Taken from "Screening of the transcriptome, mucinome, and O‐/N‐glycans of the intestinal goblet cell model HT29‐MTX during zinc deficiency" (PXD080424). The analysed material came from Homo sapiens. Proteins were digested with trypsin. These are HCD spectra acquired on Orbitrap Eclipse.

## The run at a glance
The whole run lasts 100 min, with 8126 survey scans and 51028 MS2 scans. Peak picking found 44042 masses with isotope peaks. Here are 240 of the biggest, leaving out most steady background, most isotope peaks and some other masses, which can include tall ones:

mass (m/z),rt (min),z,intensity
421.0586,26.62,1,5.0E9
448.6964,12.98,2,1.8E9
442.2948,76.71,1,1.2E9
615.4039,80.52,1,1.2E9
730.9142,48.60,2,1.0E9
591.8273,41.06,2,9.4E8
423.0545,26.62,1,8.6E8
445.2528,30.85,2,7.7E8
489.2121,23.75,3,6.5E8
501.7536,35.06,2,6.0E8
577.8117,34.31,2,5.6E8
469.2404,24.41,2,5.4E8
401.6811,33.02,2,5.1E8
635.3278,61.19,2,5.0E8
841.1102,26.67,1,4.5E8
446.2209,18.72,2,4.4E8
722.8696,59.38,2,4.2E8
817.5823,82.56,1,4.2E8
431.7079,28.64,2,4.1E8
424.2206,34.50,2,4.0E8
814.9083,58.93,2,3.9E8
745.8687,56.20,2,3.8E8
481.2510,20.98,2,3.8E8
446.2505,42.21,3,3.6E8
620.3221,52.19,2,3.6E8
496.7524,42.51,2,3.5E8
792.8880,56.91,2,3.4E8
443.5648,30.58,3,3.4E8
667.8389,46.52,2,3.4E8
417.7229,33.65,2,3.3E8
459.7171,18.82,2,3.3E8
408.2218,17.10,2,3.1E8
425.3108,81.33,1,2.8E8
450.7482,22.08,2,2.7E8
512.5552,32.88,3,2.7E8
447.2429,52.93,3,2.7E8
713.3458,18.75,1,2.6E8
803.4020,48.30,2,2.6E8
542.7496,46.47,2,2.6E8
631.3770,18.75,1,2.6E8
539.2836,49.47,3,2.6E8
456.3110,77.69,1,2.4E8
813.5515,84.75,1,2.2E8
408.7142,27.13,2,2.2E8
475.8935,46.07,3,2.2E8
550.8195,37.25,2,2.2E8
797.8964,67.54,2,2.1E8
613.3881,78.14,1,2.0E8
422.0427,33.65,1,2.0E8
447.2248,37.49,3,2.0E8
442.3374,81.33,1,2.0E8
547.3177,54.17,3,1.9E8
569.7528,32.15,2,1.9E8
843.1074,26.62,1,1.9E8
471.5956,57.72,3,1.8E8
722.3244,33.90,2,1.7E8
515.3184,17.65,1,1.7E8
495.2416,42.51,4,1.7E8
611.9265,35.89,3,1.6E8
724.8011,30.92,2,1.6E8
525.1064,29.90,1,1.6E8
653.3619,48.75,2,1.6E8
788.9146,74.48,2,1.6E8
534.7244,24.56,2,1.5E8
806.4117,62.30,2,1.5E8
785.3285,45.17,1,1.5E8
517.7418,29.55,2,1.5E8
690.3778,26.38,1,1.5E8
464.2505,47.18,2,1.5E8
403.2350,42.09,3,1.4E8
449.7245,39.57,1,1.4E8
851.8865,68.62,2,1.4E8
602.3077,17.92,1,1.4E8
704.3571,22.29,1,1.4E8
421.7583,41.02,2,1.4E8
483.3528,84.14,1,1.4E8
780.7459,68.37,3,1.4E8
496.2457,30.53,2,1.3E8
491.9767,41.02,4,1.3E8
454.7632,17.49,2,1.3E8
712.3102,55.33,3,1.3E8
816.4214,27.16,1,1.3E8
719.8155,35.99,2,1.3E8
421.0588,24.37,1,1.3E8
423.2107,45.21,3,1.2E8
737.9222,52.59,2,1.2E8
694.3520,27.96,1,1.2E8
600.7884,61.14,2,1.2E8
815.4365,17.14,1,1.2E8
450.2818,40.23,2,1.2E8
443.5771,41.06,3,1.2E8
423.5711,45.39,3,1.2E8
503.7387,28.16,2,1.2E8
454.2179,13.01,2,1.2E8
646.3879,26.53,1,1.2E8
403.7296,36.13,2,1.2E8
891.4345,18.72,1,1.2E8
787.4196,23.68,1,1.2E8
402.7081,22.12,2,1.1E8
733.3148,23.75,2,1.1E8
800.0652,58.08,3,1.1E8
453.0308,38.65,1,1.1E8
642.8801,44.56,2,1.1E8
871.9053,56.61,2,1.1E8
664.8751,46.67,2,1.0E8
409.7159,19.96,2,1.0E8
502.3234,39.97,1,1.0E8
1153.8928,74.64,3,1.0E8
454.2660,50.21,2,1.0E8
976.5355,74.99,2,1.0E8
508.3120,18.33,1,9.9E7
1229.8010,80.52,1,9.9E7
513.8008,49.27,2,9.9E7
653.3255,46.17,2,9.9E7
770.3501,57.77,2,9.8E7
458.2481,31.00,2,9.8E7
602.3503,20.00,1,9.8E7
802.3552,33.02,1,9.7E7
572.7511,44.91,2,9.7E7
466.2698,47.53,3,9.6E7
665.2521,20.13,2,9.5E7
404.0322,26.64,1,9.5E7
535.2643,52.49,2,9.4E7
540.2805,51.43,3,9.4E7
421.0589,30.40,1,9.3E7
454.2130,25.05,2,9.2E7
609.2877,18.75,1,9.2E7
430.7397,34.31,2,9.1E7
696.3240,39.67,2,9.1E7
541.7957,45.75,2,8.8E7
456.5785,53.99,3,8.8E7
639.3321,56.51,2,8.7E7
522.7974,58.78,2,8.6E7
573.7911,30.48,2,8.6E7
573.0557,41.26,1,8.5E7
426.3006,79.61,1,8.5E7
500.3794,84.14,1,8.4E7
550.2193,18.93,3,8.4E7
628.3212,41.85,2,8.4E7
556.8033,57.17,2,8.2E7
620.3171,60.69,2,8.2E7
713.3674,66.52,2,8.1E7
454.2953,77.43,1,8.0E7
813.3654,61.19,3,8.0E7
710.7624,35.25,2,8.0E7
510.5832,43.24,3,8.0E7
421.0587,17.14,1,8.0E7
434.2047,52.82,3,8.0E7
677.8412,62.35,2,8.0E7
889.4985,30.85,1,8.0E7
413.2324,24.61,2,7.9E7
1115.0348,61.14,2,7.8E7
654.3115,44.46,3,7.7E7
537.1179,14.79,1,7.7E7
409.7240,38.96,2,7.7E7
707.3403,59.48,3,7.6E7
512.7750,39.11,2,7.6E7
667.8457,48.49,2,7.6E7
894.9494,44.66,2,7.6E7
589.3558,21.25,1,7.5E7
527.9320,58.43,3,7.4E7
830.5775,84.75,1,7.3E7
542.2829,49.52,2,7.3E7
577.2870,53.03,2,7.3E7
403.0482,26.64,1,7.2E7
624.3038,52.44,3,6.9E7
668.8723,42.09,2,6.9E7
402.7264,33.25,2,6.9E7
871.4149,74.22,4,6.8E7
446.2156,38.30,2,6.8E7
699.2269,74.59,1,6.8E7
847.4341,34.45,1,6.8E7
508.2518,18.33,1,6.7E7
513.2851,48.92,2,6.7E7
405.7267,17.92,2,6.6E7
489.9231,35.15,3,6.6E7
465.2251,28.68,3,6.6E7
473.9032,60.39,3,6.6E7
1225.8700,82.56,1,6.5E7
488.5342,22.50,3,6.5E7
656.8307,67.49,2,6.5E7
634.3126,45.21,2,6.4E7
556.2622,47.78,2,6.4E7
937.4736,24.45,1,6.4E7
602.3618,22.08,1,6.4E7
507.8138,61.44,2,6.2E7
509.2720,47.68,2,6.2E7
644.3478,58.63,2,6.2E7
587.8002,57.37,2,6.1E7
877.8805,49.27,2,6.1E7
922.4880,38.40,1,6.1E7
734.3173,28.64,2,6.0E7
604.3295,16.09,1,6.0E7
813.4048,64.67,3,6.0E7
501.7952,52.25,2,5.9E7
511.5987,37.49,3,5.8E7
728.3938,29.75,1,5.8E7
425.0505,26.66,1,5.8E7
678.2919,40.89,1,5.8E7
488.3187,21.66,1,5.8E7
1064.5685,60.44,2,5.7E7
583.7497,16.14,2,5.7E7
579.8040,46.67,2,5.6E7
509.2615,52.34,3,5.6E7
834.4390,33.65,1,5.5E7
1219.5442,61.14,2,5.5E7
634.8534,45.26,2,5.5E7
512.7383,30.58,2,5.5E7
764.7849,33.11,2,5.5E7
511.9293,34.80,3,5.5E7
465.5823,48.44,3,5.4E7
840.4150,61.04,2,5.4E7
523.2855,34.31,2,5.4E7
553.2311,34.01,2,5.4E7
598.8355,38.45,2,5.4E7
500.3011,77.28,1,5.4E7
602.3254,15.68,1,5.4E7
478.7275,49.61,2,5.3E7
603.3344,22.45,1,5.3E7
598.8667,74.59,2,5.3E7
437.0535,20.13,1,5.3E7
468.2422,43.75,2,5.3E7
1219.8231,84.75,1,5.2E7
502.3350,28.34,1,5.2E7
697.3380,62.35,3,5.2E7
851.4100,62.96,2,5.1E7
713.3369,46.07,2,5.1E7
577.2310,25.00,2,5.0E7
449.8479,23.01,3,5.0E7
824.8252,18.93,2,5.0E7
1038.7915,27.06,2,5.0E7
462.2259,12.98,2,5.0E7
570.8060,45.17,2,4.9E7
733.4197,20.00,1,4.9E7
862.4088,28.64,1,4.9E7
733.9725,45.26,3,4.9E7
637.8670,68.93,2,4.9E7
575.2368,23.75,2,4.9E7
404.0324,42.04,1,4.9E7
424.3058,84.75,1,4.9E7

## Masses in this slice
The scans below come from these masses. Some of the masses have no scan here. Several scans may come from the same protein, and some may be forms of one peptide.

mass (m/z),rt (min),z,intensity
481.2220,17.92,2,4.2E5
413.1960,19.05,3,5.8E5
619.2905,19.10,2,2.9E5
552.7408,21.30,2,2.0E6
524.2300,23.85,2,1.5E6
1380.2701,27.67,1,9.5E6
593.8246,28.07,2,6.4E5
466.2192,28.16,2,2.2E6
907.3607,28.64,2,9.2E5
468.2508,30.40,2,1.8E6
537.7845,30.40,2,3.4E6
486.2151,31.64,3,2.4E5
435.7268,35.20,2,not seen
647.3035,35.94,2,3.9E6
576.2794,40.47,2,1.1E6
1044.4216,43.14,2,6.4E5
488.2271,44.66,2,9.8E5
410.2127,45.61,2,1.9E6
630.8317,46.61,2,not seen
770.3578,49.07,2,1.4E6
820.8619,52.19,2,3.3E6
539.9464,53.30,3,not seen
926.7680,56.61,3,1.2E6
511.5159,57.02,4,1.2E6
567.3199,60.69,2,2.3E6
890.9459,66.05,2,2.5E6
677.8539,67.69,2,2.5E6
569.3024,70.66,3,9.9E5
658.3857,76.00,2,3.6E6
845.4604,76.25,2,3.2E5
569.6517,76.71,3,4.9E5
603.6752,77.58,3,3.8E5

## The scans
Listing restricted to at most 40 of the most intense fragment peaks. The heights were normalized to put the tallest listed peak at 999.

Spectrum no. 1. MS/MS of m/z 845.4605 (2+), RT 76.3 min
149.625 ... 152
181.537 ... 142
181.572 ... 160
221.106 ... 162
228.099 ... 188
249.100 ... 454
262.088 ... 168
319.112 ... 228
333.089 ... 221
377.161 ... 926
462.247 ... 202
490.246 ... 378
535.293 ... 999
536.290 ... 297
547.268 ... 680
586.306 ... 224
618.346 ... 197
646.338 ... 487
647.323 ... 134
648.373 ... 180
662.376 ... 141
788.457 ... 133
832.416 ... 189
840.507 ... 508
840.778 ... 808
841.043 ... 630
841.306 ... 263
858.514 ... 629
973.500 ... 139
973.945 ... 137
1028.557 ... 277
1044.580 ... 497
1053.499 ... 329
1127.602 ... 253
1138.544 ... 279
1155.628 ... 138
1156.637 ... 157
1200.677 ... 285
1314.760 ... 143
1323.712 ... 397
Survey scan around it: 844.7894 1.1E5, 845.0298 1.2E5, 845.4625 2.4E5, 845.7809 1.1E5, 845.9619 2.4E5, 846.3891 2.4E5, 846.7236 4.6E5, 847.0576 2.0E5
Suggested sequence: (pyro)-QHQLGVWPLLPGSFK (confidence 99%)
Ions assigned: 221.106 [a2], 249.100 [b2], 377.161 [b3], 462.247 [a4], 490.246 [b4], 535.293 [y5], 547.268 [b5], 618.346 [b11-NH3^2], 646.338 [b6], 648.373 [y6], 832.416 [b7], 840.507 [y8-H2O], 858.514 [y8], 1044.580 [y9], 1155.628 [b10], 1156.637 [b10 13C], 1200.677 [y11]

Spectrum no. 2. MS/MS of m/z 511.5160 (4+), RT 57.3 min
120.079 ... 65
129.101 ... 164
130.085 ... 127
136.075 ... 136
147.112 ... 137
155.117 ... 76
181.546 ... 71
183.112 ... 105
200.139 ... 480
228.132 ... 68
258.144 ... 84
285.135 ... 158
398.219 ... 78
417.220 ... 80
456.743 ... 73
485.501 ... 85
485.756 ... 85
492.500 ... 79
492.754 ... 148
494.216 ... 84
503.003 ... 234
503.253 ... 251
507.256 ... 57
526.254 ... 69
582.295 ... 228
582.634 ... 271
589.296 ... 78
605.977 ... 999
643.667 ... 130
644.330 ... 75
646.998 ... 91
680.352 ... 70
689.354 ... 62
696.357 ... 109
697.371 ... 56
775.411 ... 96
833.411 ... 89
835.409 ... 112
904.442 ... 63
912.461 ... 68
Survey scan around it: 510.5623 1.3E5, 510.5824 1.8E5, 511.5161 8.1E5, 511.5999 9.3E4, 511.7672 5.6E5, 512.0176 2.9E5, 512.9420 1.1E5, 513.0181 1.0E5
Suggested sequence: NLASRPYSLHAHGLSYEK (confidence 90%)
Ions assigned: 129.101 [y1-H2O], 130.085 [y1-NH3], 136.075 [imm(Y)], 147.112 [y1], 200.139 [a2], 228.132 [b2], 258.144 [y2-H2O], 417.220 [internal-RPY], 507.256 [precursor-NH3^4], 526.254 [y4], 582.295 [y15^3], 582.634 [y15^3 13C], 605.977 [y16^3], 643.667 [y17^3], 696.357 [y6], 833.411 [y7], 904.442 [y8]

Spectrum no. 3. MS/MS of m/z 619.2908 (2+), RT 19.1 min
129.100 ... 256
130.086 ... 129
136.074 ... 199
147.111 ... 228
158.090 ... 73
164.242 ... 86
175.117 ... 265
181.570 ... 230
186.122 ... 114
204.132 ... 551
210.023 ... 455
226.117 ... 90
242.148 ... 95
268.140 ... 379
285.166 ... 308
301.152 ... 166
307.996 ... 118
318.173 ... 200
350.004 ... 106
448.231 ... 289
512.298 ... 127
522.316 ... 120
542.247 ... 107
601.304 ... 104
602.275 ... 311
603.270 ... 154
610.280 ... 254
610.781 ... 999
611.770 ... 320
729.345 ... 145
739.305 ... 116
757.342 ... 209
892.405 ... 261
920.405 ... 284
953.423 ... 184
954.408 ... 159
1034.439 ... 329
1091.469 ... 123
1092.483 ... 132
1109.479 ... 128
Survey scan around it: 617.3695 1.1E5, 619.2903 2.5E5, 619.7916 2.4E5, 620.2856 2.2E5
Suggested sequence: QRPC(cam)QSYNGK (confidence 99%)
Ions assigned: 129.100 [y1-H2O], 130.086 [y1-NH3], 136.074 [imm(Y)], 147.111 [y1], 186.122 [y2-H2O], 204.132 [y2], 268.140 [b2-NH3], 285.166 [b2], 301.152 [y3-NH3], 318.173 [y3], 542.247 [b4], 610.280 [precursor-H2O^2], 610.781 [precursor-NH3^2], 729.345 [a6], 757.342 [b6], 892.405 [a7], 920.405 [b7], 953.423 [y8], 1034.439 [b8], 1091.469 [b9], 1092.483 [y9-NH3]

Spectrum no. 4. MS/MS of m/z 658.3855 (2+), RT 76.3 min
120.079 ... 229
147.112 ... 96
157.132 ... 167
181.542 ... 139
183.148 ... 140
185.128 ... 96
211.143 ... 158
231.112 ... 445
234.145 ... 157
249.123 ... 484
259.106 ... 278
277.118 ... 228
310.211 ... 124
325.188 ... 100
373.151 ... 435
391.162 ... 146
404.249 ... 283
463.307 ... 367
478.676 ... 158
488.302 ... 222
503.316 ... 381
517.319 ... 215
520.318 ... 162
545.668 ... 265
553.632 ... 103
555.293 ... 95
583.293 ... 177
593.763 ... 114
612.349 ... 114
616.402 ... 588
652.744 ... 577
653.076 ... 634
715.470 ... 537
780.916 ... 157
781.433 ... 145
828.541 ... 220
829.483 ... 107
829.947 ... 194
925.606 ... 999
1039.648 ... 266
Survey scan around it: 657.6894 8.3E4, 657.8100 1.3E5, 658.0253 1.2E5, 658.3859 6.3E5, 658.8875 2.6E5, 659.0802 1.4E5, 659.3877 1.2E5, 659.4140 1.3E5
Suggested sequence: EFNPLVIVGLSK (confidence 99%)
Ions assigned: 120.079 [imm(F)], 147.112 [y1], 183.148 [internal-PL-CO], 211.143 [internal-PL], 234.145 [y2], 249.123 [a2], 259.106 [b2-H2O], 277.118 [b2], 310.211 [internal-PLV], 325.188 [internal-NPL], 373.151 [b3-H2O], 391.162 [b3], 404.249 [y4], 463.307 [y9^2], 503.316 [y5], 616.402 [y6], 715.470 [y7], 925.606 [y9], 1039.648 [y10]

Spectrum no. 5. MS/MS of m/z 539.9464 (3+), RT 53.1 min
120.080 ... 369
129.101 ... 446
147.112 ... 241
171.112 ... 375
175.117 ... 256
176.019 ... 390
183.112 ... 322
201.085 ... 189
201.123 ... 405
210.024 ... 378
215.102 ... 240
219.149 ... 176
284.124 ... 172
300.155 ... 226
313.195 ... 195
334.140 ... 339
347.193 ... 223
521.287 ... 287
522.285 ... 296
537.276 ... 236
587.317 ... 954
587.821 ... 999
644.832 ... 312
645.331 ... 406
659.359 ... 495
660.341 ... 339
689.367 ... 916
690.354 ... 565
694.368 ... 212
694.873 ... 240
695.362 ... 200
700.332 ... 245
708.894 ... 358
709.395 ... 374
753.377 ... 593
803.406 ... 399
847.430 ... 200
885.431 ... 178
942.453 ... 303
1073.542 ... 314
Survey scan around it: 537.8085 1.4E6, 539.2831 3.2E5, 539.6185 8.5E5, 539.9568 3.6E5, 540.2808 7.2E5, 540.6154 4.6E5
Suggested sequence: LVQEESQIEREEK at M+1 (confidence 40%); alternatively anything else (confidence 60%)
Ions assigned: 129.101 [y1-H2O], 147.112 [y1], 690.354 [y5]

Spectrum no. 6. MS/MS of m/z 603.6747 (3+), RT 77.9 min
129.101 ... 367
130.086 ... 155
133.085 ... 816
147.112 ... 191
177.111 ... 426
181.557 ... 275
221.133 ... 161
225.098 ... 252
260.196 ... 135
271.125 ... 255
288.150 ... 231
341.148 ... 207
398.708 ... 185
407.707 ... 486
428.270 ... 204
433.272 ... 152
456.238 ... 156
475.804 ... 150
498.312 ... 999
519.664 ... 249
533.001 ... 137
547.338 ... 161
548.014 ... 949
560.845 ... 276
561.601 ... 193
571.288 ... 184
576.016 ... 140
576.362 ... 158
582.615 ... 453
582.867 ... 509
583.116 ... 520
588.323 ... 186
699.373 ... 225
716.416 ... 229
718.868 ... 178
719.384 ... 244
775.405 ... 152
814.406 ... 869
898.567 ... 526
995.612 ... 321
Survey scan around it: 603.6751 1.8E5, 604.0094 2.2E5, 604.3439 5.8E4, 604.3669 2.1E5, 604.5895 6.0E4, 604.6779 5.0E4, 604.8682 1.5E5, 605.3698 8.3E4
Suggested sequence: MRPWKDPPSDLLLLK (confidence 99%)
Ions assigned: 129.101 [y1-H2O], 130.086 [y1-NH3], 147.112 [y1], 260.196 [y2], 271.125 [b2-NH3], 288.150 [b2], 407.707 [b6^2], 456.238 [b7^2], 498.312 [y9^2], 571.288 [b4], 699.373 [b5], 718.868 [b12^2], 775.405 [b13^2], 814.406 [b6], 898.567 [y8], 995.612 [y9]

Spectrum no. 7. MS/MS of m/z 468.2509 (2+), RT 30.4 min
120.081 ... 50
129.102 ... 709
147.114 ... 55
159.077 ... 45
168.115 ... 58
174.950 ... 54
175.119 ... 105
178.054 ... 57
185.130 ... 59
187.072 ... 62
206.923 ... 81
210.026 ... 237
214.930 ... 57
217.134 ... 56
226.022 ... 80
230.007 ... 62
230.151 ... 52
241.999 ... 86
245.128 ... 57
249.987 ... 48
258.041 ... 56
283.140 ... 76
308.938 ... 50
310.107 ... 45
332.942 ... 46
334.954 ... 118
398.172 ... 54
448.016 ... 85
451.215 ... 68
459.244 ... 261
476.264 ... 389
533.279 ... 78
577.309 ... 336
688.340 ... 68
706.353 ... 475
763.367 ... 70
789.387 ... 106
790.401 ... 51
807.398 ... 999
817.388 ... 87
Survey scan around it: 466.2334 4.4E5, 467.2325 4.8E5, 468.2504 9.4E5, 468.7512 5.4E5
Suggested sequence: KTETPFGR (confidence 99%)
Ions assigned: 120.081 [imm(F)], 175.119 [y1], 217.134 [internal-PF-CO], 230.151 [b2], 245.128 [internal-PF], 459.244 [precursor-H2O^2], 476.264 [y4], 577.309 [y5], 688.340 [y6-H2O], 706.353 [y6], 789.387 [y7-H2O], 807.398 [y7]

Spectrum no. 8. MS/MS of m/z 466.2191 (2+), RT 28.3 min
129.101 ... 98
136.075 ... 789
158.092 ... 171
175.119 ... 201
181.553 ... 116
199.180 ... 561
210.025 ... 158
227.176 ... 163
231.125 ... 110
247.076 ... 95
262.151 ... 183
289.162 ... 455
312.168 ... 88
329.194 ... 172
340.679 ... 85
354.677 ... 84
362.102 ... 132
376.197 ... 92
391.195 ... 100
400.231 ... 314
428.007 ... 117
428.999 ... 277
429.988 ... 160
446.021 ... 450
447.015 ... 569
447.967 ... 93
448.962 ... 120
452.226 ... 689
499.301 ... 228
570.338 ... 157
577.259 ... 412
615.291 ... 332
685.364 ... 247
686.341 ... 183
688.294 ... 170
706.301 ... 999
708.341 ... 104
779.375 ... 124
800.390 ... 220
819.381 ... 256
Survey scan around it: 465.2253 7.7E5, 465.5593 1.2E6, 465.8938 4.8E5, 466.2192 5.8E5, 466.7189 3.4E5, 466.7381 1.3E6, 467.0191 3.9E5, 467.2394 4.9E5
Suggested sequence: MDDAVAPGR (confidence 99%)
Ions assigned: 158.092 [y1-NH3], 175.119 [y1], 247.076 [b2], 312.168 [y3-NH3], 329.194 [y3], 362.102 [b3], 400.231 [y4], 499.301 [y5], 570.338 [y6], 685.364 [y7], 800.390 [y8]
Likely interfering peptide: LLEGEESR, charge 2, m/z 466.74; its peaks: 227.176 [b2], 262.151 [y2], 391.195 [y3], 577.259 [y5], 706.301 [y6], 819.381 [y7]

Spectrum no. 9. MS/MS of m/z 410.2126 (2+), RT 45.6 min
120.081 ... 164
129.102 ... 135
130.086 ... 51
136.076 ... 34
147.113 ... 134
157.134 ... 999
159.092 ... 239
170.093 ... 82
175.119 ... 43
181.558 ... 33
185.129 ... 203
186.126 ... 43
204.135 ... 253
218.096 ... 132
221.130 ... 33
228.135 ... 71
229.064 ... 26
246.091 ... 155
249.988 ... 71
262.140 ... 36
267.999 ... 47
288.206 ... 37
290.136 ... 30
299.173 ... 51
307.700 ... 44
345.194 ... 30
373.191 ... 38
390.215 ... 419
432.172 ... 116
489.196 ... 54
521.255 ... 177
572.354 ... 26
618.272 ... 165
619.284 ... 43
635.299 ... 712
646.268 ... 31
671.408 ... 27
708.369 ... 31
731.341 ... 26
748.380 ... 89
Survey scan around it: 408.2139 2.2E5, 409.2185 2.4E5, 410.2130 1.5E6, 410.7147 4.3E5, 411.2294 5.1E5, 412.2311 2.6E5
Suggested sequence: ALNMWGK (confidence 99%)
Ions assigned: 129.102 [y1-H2O], 130.086 [y1-NH3], 147.113 [y1], 157.134 [a2], 159.092 [imm(W)], 185.129 [b2], 204.135 [y2], 218.096 [internal-NM-CO], 228.135 [internal-LN], 246.091 [internal-NM], 299.173 [b3], 373.191 [y3-NH3], 390.215 [y3], 432.172 [internal-NMW], 489.196 [internal-NMWG], 521.255 [y4], 618.272 [y5-NH3], 635.299 [y5], 748.380 [y6]

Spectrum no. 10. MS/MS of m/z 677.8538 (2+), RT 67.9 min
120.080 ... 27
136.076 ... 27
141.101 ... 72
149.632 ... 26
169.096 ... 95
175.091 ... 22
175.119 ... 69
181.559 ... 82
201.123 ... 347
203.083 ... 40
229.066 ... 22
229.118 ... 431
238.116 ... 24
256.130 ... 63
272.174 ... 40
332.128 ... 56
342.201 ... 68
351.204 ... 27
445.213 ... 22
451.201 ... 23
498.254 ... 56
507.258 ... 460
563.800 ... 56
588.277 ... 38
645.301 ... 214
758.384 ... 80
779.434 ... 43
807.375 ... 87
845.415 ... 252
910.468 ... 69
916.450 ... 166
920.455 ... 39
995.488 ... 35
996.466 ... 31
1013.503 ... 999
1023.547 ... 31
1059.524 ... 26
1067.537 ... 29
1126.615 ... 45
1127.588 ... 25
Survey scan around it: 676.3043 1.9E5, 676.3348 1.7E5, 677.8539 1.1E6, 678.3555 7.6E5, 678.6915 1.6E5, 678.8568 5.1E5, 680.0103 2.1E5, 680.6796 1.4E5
Suggested sequence: DLLPASLGSYYR (confidence 99%)
Ions assigned: 136.076 [imm(Y)], 141.101 [internal-PA-CO], 169.096 [internal-PA], 175.119 [y1], 201.123 [a2], 229.118 [b2], 256.130 [internal-PAS], 342.201 [b3], 498.254 [y9-H2O^2], 507.258 [y9^2], 563.800 [y10^2], 588.277 [y4], 645.301 [y5], 758.384 [y6], 845.415 [y7], 916.450 [y8], 995.488 [y9-H2O], 1013.503 [y9]

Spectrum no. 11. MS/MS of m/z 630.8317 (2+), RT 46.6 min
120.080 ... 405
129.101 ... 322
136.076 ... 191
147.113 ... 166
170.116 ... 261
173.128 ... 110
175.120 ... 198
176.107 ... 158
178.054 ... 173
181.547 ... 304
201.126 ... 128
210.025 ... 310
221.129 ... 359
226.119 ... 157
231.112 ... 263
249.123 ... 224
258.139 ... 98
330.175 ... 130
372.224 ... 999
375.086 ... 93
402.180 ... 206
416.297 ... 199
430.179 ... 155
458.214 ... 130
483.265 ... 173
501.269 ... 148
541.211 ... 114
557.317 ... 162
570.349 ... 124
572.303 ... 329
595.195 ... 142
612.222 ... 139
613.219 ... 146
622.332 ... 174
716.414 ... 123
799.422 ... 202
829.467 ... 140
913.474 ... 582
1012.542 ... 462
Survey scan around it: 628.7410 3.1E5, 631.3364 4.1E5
Suggested sequence: FTVNNLAEPQK (confidence 99%)
Ions assigned: 120.080 [imm(F)], 129.101 [y1-H2O], 147.113 [y1], 221.129 [a2], 226.119 [internal-PQ], 231.112 [b2-H2O], 249.123 [b2], 372.224 [y3], 501.269 [y4], 572.303 [y5], 913.474 [y8], 1012.542 [y9]

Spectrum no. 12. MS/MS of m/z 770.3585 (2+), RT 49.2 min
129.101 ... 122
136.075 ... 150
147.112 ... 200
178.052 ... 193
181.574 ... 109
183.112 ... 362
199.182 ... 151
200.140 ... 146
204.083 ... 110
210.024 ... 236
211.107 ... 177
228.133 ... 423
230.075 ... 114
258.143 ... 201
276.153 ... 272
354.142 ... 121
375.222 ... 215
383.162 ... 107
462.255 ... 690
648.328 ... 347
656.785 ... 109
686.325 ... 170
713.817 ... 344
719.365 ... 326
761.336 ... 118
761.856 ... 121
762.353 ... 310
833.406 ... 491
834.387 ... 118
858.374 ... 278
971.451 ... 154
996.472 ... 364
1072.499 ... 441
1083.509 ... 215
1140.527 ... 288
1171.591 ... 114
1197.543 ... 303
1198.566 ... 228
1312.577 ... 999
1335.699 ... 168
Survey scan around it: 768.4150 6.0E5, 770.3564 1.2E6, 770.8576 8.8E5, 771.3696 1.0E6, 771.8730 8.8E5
Suggested sequence: LNN(deam)GGSYNAWSVEK (confidence 99%)
Ions assigned: 129.101 [y1-H2O], 136.075 [imm(Y)], 147.112 [y1], 200.140 [a2], 211.107 [b2-NH3], 228.133 [b2], 230.075 [internal-NN(deam)], 258.143 [y2-H2O], 276.153 [y2], 375.222 [y3], 383.162 [b4-NH3], 462.255 [y4], 648.328 [y5], 656.785 [y12^2], 713.817 [y13^2], 719.365 [y6], 761.336 [precursor-H2O^2], 833.406 [y7], 996.472 [y8], 1083.509 [y9], 1140.527 [y10], 1197.543 [y11], 1312.577 [y12]

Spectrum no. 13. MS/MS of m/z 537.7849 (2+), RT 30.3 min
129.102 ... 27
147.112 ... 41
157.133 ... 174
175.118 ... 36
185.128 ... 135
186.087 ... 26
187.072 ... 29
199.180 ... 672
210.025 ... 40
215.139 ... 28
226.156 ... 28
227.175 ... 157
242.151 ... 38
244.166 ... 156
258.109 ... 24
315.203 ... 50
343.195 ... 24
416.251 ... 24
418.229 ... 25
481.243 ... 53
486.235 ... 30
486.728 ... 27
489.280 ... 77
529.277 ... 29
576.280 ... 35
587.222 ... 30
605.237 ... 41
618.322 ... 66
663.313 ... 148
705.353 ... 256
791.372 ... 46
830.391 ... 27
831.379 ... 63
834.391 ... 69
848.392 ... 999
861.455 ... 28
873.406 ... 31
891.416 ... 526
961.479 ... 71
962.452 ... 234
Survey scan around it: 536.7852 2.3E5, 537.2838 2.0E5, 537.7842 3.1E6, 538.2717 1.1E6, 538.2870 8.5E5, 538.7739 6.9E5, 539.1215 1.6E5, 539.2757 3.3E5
Suggested sequence: LIGQSC(cam)TAPK (confidence 99%)
Ions assigned: 129.102 [y1-H2O], 147.112 [y1], 186.087 [internal-GQ], 199.180 [a2], 226.156 [y2-H2O], 227.175 [b2], 244.166 [y2], 315.203 [y3], 416.251 [y4], 481.243 [y9^2], 576.280 [y5], 663.313 [y6], 791.372 [y7], 848.392 [y8], 961.479 [y9]

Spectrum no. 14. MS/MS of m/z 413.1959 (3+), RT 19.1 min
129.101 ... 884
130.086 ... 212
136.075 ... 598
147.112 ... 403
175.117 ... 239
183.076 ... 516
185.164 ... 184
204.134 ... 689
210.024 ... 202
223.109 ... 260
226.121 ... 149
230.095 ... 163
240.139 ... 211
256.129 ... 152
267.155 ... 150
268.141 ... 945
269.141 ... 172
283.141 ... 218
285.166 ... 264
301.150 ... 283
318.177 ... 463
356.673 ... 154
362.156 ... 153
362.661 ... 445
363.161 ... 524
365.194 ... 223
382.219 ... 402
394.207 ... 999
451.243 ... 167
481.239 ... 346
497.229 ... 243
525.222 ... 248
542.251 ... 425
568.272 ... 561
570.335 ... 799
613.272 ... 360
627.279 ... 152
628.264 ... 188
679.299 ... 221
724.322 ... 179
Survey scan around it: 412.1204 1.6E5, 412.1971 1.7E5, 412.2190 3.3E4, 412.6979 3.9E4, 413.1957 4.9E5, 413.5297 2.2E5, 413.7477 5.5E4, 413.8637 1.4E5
The same neutral mass as scan 3, at another charge and at about the same time. The peaks in common include that scan's b2, b4, y1, y2 and y3.
Suggested sequence: QRPC(cam)QSYNGK (confidence 99%)
Ions assigned: 129.101 [y1-H2O], 130.086 [y1-NH3], 136.075 [imm(Y)], 147.112 [y1], 204.134 [y2], 267.155 [b2-H2O], 268.141 [b2-NH3], 285.166 [b2], 301.150 [y3-NH3], 318.177 [y3], 365.194 [b3-NH3], 382.219 [b3], 481.239 [y4], 525.222 [b4-NH3], 542.251 [b4], 568.272 [y5], 679.299 [y6-NH3]

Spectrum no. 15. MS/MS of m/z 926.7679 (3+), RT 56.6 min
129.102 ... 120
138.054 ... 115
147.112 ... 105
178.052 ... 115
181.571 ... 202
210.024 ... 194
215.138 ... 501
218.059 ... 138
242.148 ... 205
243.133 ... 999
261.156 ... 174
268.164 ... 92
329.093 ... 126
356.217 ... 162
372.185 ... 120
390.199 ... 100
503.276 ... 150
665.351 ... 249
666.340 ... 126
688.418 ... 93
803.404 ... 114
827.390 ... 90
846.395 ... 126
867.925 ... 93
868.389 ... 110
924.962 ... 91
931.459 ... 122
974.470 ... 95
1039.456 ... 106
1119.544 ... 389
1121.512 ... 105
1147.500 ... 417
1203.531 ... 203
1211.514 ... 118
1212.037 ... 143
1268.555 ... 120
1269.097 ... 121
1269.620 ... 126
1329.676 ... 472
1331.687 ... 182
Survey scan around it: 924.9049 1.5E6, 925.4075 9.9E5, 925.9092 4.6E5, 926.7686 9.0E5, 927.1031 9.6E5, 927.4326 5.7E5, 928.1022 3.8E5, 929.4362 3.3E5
Suggested sequence: LELQGC(cam)EVNGC(cam)STPLGMENGKIENK at M+1 (confidence 75%); alternatively LELQ(deam)GC(cam)EVNGC(cam)STPLGMENGKIENK (confidence 5%); alternatively LELQGC(cam)EVN(deam)GC(cam)STPLGMENGKIENK (confidence 5%)
Ions assigned for the first candidate: 129.102 [y1-H2O], 147.112 [y1], 215.138 [a2], 218.059 [internal-GC(cam)], 242.148 [internal-LQ], 243.133 [b2], 261.156 [y2], 268.164 [internal-PLG], 356.217 [b3], 372.185 [y3-H2O], 390.199 [y3], 503.276 [y4], 665.351 [y12^2], 867.925 [y16^2], 974.470 [y18^2], 1119.544 [y10], 1147.500 [y21^2], 1329.676 [y12]

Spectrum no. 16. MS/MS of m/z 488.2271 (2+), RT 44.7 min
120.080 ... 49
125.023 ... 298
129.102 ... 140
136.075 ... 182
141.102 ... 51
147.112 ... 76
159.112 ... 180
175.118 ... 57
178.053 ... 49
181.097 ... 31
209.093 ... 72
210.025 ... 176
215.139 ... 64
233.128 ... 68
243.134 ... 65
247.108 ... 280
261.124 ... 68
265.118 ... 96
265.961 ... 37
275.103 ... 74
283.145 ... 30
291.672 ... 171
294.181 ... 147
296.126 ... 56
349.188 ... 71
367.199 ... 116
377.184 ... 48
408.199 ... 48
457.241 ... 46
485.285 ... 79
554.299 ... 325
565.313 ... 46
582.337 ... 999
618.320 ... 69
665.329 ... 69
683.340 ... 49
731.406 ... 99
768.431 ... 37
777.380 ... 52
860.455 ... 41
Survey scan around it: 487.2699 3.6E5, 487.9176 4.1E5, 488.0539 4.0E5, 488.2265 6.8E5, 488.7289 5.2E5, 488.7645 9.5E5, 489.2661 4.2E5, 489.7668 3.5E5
Suggested sequence: EYEPYFK (confidence 99%)
Ions assigned: 120.080 [imm(F)], 129.102 [y1-H2O], 136.075 [imm(Y)], 147.112 [y1], 265.118 [a2], 275.103 [b2-H2O], 294.181 [y2], 457.241 [y3], 554.299 [y4], 665.329 [y5-H2O], 683.340 [y5]

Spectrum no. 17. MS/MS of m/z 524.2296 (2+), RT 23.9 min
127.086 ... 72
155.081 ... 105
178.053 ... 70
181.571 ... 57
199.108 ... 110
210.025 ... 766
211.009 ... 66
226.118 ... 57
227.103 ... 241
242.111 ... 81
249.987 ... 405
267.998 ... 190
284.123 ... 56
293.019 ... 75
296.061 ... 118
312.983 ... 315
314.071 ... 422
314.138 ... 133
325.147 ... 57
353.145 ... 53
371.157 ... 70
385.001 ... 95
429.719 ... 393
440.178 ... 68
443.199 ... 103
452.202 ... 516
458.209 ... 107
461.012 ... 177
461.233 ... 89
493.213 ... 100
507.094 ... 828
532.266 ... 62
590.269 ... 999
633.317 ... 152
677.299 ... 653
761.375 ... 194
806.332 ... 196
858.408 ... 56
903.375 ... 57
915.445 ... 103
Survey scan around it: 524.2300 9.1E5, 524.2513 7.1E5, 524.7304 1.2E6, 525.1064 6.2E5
Suggested sequence: SGPESPGSACR (confidence 99%)
Ions assigned: 242.111 [b3], 284.123 [internal-GPE], 353.145 [b4-H2O], 371.157 [b4], 440.178 [b5-H2O], 443.199 [y9-H2O^2], 452.202 [y9^2], 493.213 [y5], 590.269 [y6], 677.299 [y7], 806.332 [y8]

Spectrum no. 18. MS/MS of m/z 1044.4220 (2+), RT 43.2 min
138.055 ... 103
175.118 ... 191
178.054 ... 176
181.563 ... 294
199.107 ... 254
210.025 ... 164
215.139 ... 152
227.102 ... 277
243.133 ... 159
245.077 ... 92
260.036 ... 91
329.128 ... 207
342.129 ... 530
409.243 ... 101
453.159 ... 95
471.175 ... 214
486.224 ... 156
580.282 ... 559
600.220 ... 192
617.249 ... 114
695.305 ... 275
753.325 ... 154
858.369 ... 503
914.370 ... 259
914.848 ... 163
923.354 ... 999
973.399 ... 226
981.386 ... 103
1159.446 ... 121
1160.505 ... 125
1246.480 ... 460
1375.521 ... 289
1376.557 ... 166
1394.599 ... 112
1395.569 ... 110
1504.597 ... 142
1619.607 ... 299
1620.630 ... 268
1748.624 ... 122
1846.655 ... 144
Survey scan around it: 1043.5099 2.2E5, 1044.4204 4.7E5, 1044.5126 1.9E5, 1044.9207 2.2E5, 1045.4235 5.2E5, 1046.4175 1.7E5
Suggested sequence: LEPEDEESDADYDYQNR (confidence 99%)
Ions assigned: 175.118 [y1], 199.107 [internal-EP-CO], 215.139 [a2], 227.102 [internal-EP], 243.133 [b2], 245.077 [internal-ED], 342.129 [internal-PED], 580.282 [y4], 695.305 [y5], 858.369 [y6], 914.848 [y15-NH3^2], 923.354 [y15^2], 973.399 [y7], 1159.446 [y9], 1246.480 [y10], 1375.521 [y11], 1504.597 [y12], 1619.607 [y13], 1748.624 [y14]

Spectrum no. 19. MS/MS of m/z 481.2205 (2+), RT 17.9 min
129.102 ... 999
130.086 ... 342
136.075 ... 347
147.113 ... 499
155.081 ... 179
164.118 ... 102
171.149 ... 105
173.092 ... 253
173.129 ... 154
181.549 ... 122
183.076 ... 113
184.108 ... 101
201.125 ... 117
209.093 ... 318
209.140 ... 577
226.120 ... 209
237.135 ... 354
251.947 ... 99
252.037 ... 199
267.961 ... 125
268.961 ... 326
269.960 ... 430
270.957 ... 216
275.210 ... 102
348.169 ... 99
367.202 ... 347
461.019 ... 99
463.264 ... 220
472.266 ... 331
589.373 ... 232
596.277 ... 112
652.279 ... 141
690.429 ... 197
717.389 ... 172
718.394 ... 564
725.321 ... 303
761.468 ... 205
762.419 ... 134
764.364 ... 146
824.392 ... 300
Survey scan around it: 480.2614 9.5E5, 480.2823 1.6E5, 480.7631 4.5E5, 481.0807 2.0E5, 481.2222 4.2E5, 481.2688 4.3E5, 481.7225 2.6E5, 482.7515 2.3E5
Suggested sequence: HVENDGYK (confidence 99%)
Ions assigned: 130.086 [y1-NH3], 136.075 [imm(Y)], 147.113 [y1], 209.140 [a2], 237.135 [b2], 348.169 [b3-H2O], 367.202 [y3], 596.277 [y5], 652.279 [b6], 725.321 [y6], 824.392 [y7]

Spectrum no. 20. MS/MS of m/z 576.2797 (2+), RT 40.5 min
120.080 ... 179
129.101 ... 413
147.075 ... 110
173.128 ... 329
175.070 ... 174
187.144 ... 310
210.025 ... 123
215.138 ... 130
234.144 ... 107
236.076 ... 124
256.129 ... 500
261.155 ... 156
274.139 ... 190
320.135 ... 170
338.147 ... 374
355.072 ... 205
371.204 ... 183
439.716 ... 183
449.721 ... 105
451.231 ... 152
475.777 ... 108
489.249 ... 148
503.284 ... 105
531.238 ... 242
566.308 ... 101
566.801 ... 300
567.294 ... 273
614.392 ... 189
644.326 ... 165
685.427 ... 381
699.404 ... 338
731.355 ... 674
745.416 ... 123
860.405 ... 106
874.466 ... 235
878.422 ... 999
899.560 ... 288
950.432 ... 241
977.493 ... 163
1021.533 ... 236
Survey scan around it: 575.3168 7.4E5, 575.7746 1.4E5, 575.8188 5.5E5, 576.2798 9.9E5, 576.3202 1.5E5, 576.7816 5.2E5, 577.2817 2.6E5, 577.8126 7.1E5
Suggested sequence: SSVFSIC(cam)HSK (confidence 99%)
Ions assigned: 120.080 [imm(F)], 147.075 [a2], 175.070 [b2], 234.144 [y2], 256.129 [b3-H2O], 274.139 [b3], 371.204 [y3], 439.716 [y7^2], 489.249 [y8^2], 531.238 [y4], 644.326 [y5], 731.355 [y6], 860.405 [y7-H2O], 878.422 [y7], 977.493 [y8]

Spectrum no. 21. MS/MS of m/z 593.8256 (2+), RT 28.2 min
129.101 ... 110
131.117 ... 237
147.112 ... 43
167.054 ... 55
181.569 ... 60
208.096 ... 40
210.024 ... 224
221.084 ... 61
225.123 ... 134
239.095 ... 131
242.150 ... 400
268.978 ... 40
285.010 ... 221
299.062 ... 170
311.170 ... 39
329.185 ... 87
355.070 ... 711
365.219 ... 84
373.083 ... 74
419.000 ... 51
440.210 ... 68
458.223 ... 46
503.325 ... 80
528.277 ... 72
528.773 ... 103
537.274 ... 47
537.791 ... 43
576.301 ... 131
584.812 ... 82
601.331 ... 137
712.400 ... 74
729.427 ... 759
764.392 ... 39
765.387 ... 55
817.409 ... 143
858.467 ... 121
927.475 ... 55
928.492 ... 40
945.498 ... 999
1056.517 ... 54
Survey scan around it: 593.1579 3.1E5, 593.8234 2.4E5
Suggested sequence: LQSEPESIRK (confidence 99%)
Ions assigned: 129.101 [y1-H2O], 147.112 [y1], 225.123 [b2-NH3], 242.150 [b2], 311.170 [b3-H2O], 329.185 [b3], 365.219 [y6^2], 440.210 [b4-H2O], 458.223 [b4], 503.325 [y4], 528.277 [y9-H2O^2], 528.773 [y9-NH3^2], 537.274 [y9^2], 584.812 [precursor-H2O^2], 712.400 [y6-NH3], 729.427 [y6], 858.467 [y7], 927.475 [y8-H2O], 928.492 [y8-NH3], 945.498 [y8], 1056.517 [y9-NH3]

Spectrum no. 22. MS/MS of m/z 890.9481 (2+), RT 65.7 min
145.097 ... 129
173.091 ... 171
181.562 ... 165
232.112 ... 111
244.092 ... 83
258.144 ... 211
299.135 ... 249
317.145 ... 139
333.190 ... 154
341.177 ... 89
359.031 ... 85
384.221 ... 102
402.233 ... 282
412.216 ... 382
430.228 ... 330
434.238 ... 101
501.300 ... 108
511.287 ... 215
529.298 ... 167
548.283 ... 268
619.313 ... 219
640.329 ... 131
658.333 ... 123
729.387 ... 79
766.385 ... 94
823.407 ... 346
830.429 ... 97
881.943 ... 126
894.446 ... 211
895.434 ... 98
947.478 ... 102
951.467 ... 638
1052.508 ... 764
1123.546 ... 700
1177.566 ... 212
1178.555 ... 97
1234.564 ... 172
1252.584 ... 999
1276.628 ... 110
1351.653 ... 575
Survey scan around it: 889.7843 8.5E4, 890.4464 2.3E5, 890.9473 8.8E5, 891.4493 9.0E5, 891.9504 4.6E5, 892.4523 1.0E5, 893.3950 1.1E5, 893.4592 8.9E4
Suggested sequence: TASGLVEATGAGFANTWK (confidence 99%)
Ions assigned: 145.097 [a2], 173.091 [b2], 258.144 [internal-SGL], 299.135 [b4-H2O], 317.145 [b4], 333.190 [y2], 402.233 [a5], 412.216 [b5-H2O], 430.228 [b5], 434.238 [y3], 501.300 [a6], 511.287 [b6-H2O], 529.298 [b6], 548.283 [y4], 619.313 [y5], 640.329 [b7-H2O], 658.333 [b7], 729.387 [b8], 766.385 [y6], 823.407 [y7], 830.429 [b9], 881.943 [precursor-H2O^2], 894.446 [y8], 951.467 [y9], 1052.508 [y10], 1123.546 [y11], 1234.564 [y12-H2O], 1252.584 [y12], 1351.653 [y13]
Likely interfering peptide: GADFLVTEVENGGSLGSK, charge 2, m/z 890.44; its peaks: 244.092 [b3], 947.478 [y10], 1177.566 [y12], 1276.628 [y13]

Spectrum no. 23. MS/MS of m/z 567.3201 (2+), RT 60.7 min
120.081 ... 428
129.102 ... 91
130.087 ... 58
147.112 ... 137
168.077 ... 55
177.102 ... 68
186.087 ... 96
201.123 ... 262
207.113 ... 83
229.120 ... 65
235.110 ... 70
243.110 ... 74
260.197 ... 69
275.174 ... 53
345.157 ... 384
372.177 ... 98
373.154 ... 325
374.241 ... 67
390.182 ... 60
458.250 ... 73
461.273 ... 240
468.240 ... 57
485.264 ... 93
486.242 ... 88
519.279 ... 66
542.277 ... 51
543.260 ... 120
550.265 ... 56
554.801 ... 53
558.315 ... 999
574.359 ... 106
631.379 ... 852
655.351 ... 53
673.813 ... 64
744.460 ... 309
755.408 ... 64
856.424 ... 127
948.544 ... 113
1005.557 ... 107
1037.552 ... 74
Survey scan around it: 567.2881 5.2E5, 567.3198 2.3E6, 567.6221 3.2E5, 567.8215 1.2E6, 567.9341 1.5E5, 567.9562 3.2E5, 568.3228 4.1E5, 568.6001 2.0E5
Suggested sequence: QGGFLGLSNIK (confidence 99%)
Ions assigned: 120.081 [imm(F)], 129.102 [y1-H2O], 130.087 [y1-NH3], 147.112 [y1], 168.077 [b2-H2O], 186.087 [b2], 201.123 [internal-LS], 243.110 [b3], 260.197 [y2], 373.154 [b4-NH3], 374.241 [y3], 390.182 [b4], 461.273 [y4], 486.242 [b5-NH3], 542.277 [b6-H2O], 543.260 [b6-NH3], 558.315 [precursor-H2O^2], 574.359 [y5], 631.379 [y6], 655.351 [b7-H2O], 744.460 [y7], 856.424 [b9-H2O], 948.544 [y9], 1005.557 [y10]

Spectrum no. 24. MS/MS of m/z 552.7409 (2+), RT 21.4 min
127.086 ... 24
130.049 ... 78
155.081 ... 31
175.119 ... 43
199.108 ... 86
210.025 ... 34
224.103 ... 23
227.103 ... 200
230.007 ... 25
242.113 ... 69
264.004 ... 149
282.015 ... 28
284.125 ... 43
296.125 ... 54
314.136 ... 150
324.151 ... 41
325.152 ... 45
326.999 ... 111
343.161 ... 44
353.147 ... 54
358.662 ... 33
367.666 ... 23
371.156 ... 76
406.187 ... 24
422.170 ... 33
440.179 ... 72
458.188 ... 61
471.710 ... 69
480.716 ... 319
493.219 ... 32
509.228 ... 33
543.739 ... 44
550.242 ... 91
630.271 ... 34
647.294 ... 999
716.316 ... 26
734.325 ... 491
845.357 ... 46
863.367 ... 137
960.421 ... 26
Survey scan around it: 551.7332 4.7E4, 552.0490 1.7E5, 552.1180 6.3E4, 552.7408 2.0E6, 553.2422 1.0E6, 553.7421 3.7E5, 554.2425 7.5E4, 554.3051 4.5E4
Relative to scan 17, this peptide measures about 57.02 Da heavier. Shared peaks include that scan's b3 and b4. Shifted by that mass, divided by the ion's charge: that scan's y5 to 550.242, y6 to 647.294, y7 to 734.325, y8 to 863.367, y9^2 to 480.716.
Suggested sequence: SGPESPGSAC(cam)R (confidence 99%)
Ions assigned: 127.086 [internal-GP-CO], 155.081 [internal-GP], 175.119 [y1], 199.108 [internal-PE-CO], 224.103 [b3-H2O], 227.103 [internal-PE], 242.113 [b3], 284.125 [internal-GPE], 296.125 [internal-PES-H2O], 314.136 [internal-PES], 324.151 [y6^2], 343.161 [a4], 353.147 [b4-H2O], 358.662 [y7-H2O^2], 367.666 [y7^2], 371.156 [b4], 406.187 [y3], 440.179 [b5-H2O], 458.188 [b5], 471.710 [y9-H2O^2], 480.716 [y9^2], 493.219 [y4], 509.228 [y10^2], 543.739 [precursor-H2O^2], 550.242 [y5], 630.271 [y6-NH3], 647.294 [y6], 716.316 [y7-H2O], 734.325 [y7], 845.357 [y8-H2O], 863.367 [y8], 960.421 [y9]

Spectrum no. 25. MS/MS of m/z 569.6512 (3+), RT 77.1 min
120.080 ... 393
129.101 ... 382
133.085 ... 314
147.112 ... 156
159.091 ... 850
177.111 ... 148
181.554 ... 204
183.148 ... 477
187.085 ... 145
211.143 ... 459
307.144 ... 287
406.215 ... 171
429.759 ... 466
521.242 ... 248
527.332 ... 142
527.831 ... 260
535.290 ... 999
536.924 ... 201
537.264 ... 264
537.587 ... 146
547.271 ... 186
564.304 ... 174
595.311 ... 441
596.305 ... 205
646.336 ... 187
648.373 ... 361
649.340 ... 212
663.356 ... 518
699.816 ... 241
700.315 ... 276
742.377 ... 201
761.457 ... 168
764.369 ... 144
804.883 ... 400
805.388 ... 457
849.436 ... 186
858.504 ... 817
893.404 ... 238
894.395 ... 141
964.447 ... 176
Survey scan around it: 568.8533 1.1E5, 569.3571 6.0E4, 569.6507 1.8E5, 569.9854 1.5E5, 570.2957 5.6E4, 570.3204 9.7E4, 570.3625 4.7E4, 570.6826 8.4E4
Against scan 1, the neutral mass is about 17.03 Da heavier. Shared peaks include that scan's y5, y6 and y8. Shifted by that mass: scan 1's b6 to 663.356, b7 to 849.436.
Suggested sequence: QHQLGVWPLLPGSFK (confidence 90%)
Ions assigned: 120.080 [imm(F)], 129.101 [y1-H2O], 147.112 [y1], 159.091 [imm(W)], 183.148 [internal-PL-CO], 211.143 [internal-PL], 429.759 [y8^2], 535.290 [y5], 646.336 [b6-NH3], 648.373 [y6], 663.356 [b6], 761.457 [y7], 849.436 [b7], 858.504 [y8]

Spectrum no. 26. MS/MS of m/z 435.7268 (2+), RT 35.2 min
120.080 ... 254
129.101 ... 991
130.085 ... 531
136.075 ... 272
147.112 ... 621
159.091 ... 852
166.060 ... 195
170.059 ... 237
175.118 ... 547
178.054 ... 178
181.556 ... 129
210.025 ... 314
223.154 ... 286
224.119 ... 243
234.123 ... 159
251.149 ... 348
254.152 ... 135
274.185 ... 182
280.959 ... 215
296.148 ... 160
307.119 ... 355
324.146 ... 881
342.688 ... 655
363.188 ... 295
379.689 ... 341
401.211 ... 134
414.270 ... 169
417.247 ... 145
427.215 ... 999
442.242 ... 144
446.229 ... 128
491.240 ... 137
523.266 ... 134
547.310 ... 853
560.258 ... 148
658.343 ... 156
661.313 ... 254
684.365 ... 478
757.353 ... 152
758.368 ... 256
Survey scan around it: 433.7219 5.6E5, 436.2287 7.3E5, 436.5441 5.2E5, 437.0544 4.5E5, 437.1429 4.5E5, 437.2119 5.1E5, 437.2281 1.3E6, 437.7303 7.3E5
Suggested sequence: WHLASEK (confidence 95%)
Ions assigned: 129.101 [y1-H2O], 130.085 [y1-NH3], 147.112 [y1], 159.091 [imm(W)], 223.154 [internal-HL-CO], 251.149 [internal-HL], 296.148 [a2], 324.146 [b2], 342.688 [y6^2], 363.188 [y3], 427.215 [precursor-NH3^2], 547.310 [y5], 684.365 [y6]

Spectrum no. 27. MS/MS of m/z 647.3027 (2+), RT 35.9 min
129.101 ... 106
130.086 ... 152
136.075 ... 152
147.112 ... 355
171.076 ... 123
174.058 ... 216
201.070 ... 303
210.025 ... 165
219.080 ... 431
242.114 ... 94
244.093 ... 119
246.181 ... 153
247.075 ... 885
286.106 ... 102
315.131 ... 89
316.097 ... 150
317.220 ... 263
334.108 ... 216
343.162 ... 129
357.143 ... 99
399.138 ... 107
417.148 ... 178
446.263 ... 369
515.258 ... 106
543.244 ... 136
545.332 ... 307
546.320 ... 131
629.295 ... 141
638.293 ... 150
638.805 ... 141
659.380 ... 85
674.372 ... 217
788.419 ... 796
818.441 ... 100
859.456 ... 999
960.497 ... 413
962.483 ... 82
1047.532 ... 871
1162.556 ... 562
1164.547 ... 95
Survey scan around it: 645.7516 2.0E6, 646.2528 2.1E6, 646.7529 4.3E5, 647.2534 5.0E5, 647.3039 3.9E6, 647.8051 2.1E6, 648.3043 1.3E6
Suggested sequence: MDSTANEVEAVK (confidence 99%)
Ions assigned: 129.101 [y1-H2O], 130.086 [y1-NH3], 147.112 [y1], 219.080 [a2], 244.093 [internal-NE], 246.181 [y2], 247.075 [b2], 315.131 [internal-ANE], 316.097 [b3-H2O], 317.220 [y3], 334.108 [b3], 343.162 [internal-NEV], 417.148 [b4-H2O], 446.263 [y4], 515.258 [y10-H2O^2], 545.332 [y5], 638.293 [precursor-H2O^2], 674.372 [y6], 788.419 [y7], 859.456 [y8], 960.497 [y9], 1047.532 [y10], 1162.556 [y11]

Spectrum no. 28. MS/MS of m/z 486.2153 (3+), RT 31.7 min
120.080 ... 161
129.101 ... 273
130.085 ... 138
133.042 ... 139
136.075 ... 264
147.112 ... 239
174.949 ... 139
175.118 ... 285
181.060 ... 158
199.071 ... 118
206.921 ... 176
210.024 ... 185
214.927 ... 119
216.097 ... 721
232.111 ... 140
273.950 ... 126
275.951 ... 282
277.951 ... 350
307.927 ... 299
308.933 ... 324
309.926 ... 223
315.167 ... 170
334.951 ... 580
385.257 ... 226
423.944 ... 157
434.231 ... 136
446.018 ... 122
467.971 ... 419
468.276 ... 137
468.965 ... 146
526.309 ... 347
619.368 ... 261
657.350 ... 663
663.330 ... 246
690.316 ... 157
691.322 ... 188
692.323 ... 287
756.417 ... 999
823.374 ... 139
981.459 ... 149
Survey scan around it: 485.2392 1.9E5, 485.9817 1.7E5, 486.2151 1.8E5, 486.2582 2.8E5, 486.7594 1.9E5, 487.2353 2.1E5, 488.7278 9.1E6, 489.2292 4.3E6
Suggested sequence: TDC(cam)VDSC(cam)PHPIR (confidence 90%)
Ions assigned: 133.042 [imm(C(cam))], 175.118 [y1], 199.071 [b2-H2O], 385.257 [y3], 619.368 [y5], 981.459 [y8]
Likely interfering peptide: SQVMTHLR, charge 2, m/z 486.26; its peaks: 216.097 [b2], 315.167 [b3], 526.309 [y4], 657.350 [y5], 756.417 [y6]

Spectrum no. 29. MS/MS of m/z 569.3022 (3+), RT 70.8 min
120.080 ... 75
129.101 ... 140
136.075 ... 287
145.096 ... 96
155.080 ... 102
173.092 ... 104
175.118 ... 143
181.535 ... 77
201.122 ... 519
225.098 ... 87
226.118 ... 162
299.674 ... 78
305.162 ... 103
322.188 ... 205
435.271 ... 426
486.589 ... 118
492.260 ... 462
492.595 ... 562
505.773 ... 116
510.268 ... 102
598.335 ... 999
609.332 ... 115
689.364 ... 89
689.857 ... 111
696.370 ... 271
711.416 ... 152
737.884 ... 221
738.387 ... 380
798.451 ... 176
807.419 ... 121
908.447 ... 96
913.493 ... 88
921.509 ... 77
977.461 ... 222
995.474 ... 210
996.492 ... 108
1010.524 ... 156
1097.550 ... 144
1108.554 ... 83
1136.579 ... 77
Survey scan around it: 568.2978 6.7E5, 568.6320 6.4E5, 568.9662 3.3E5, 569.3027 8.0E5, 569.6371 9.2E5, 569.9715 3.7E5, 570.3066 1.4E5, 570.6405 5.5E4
Suggested sequence: ATISHVSPDSLYLFR (confidence 99%)
Ions assigned: 120.080 [imm(F)], 136.075 [imm(Y)], 145.096 [a2], 155.080 [b2-H2O], 173.092 [b2], 175.118 [y1], 201.122 [internal-IS], 225.098 [internal-SH], 299.674 [y4^2], 305.162 [y2-NH3], 322.188 [y2], 435.271 [y3], 492.260 [b5-H2O], 505.773 [y8^2], 510.268 [b5], 598.335 [y4], 609.332 [b6], 696.370 [b7], 711.416 [y5], 798.451 [y6], 908.447 [b9], 913.493 [y7], 977.461 [b10-H2O], 995.474 [b10], 1010.524 [y8], 1097.550 [y9], 1108.554 [b11]

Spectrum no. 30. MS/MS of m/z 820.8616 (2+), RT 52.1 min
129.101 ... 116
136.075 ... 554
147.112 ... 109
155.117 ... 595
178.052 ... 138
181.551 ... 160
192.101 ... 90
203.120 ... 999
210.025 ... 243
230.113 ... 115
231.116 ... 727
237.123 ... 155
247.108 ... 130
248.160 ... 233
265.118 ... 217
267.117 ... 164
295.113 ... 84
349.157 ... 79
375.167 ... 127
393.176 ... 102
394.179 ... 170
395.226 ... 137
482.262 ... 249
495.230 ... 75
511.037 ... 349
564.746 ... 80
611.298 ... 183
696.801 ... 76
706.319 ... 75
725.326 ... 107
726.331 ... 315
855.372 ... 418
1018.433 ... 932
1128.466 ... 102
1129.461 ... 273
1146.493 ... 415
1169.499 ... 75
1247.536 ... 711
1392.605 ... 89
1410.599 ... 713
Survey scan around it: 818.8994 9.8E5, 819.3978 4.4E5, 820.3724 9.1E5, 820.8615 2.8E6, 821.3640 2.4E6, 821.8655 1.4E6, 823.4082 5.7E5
Suggested sequence: VMYTQYEDESFTK (confidence 99%)
Ions assigned: 129.101 [y1-H2O], 136.075 [imm(Y)], 147.112 [y1], 203.120 [a2], 230.113 [internal-TQ], 231.116 [b2], 237.123 [internal-YT-CO], 247.108 [internal-YT-H2O], 248.160 [y2], 265.118 [internal-YT], 267.117 [internal-MY-CO], 295.113 [internal-MY], 375.167 [internal-YTQ-H2O], 393.176 [internal-YTQ], 394.179 [b3], 395.226 [y3], 482.262 [y4], 495.230 [b4], 564.746 [y9-H2O^2], 611.298 [y5], 696.801 [y11-H2O^2], 726.331 [y6], 855.372 [y7], 1018.433 [y8], 1128.466 [y9-H2O], 1129.461 [y9-NH3], 1146.493 [y9], 1247.536 [y10], 1392.605 [y11-H2O], 1410.599 [y11]

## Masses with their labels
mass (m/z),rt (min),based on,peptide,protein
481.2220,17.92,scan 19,HVENDGYK,PMM2
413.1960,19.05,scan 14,QRPC(cam)QSYNGK,TSPAN8
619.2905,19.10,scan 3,QRPC(cam)QSYNGK,TSPAN8
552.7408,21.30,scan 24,SGPESPGSAC(cam)R,F5
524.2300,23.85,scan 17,SGPESPGSACR,F5
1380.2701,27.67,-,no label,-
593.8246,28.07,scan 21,LQSEPESIRK,CLTA
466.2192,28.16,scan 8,MDDAVAPGR,F5
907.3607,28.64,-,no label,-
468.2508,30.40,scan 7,KTETPFGR,MUC2
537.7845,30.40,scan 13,LIGQSC(cam)TAPK,MUC2
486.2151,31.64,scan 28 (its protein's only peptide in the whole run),TDC(cam)VDSC(cam)PHPIR,VWCE (rests on one peptide)
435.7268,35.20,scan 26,WHLASEK,F5
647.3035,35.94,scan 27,MDSTANEVEAVK,P4HB
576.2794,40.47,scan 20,SSVFSIC(cam)HSK,MUC2
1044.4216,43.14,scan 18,LEPEDEESDADYDYQNR,F5
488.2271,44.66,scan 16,EYEPYFK,F5
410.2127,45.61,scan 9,ALNMWGK,MMP7
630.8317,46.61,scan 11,FTVNNLAEPQK,F5
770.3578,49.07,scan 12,LNN(deam)GGSYNAWSVEK,F5
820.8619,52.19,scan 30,VMYTQYEDESFTK,F5
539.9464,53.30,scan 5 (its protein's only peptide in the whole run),LVQEESQIEREEK at M+1 (only a guess),"CCDC168, if the peptide is right (rests on one peptide)"
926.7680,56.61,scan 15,LELQGC(cam)EVNGC(cam)STPLGMENGKIENK at M+1 (modification uncertain),F5
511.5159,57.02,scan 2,NLASRPYSLHAHGLSYEK,F5
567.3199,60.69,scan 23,QGGFLGLSNIK,MUC1
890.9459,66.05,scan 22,TASGLVEATGAGFANTWK,MUC2
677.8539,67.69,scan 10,DLLPASLGSYYR,PTPRG
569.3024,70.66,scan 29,ATISHVSPDSLYLFR,PTPRG
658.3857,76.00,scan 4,EFNPLVIVGLSK,F5
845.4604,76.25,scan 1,(pyro)-QHQLGVWPLLPGSFK,F5
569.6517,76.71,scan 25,QHQLGVWPLLPGSFK,F5
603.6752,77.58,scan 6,MRPWKDPPSDLLLLK,F5

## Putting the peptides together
- Scans 1, 2, 4, 6, 8, 11, 12, 15, 16, 17, 18, 24, 25, 26 and 30: 13 peptides of Coagulation factor V (F5, P12259). These scans cover residues 68-74, 138-146, 394-406, 713-729, 786-796, 921-935, 947-953, 1506-1517, 1662-1679, 1716-1726, 1856-1870, 1939-1952 and 2056-2080 of its 2224 residues.
- Scans 7, 13, 20 and 22: 4 peptides of Mucin-2 (MUC2, Q02817). These scans cover residues 541-558, 593-600, 754-763 and 1056-1065 of its 5289 residues.
- Scans 10 and 29: 2 peptides of Receptor-type tyrosine-protein phosphatase gamma (PTPRG, P23470). These scans cover residues 240-251 and 408-422 of its 1445 residues.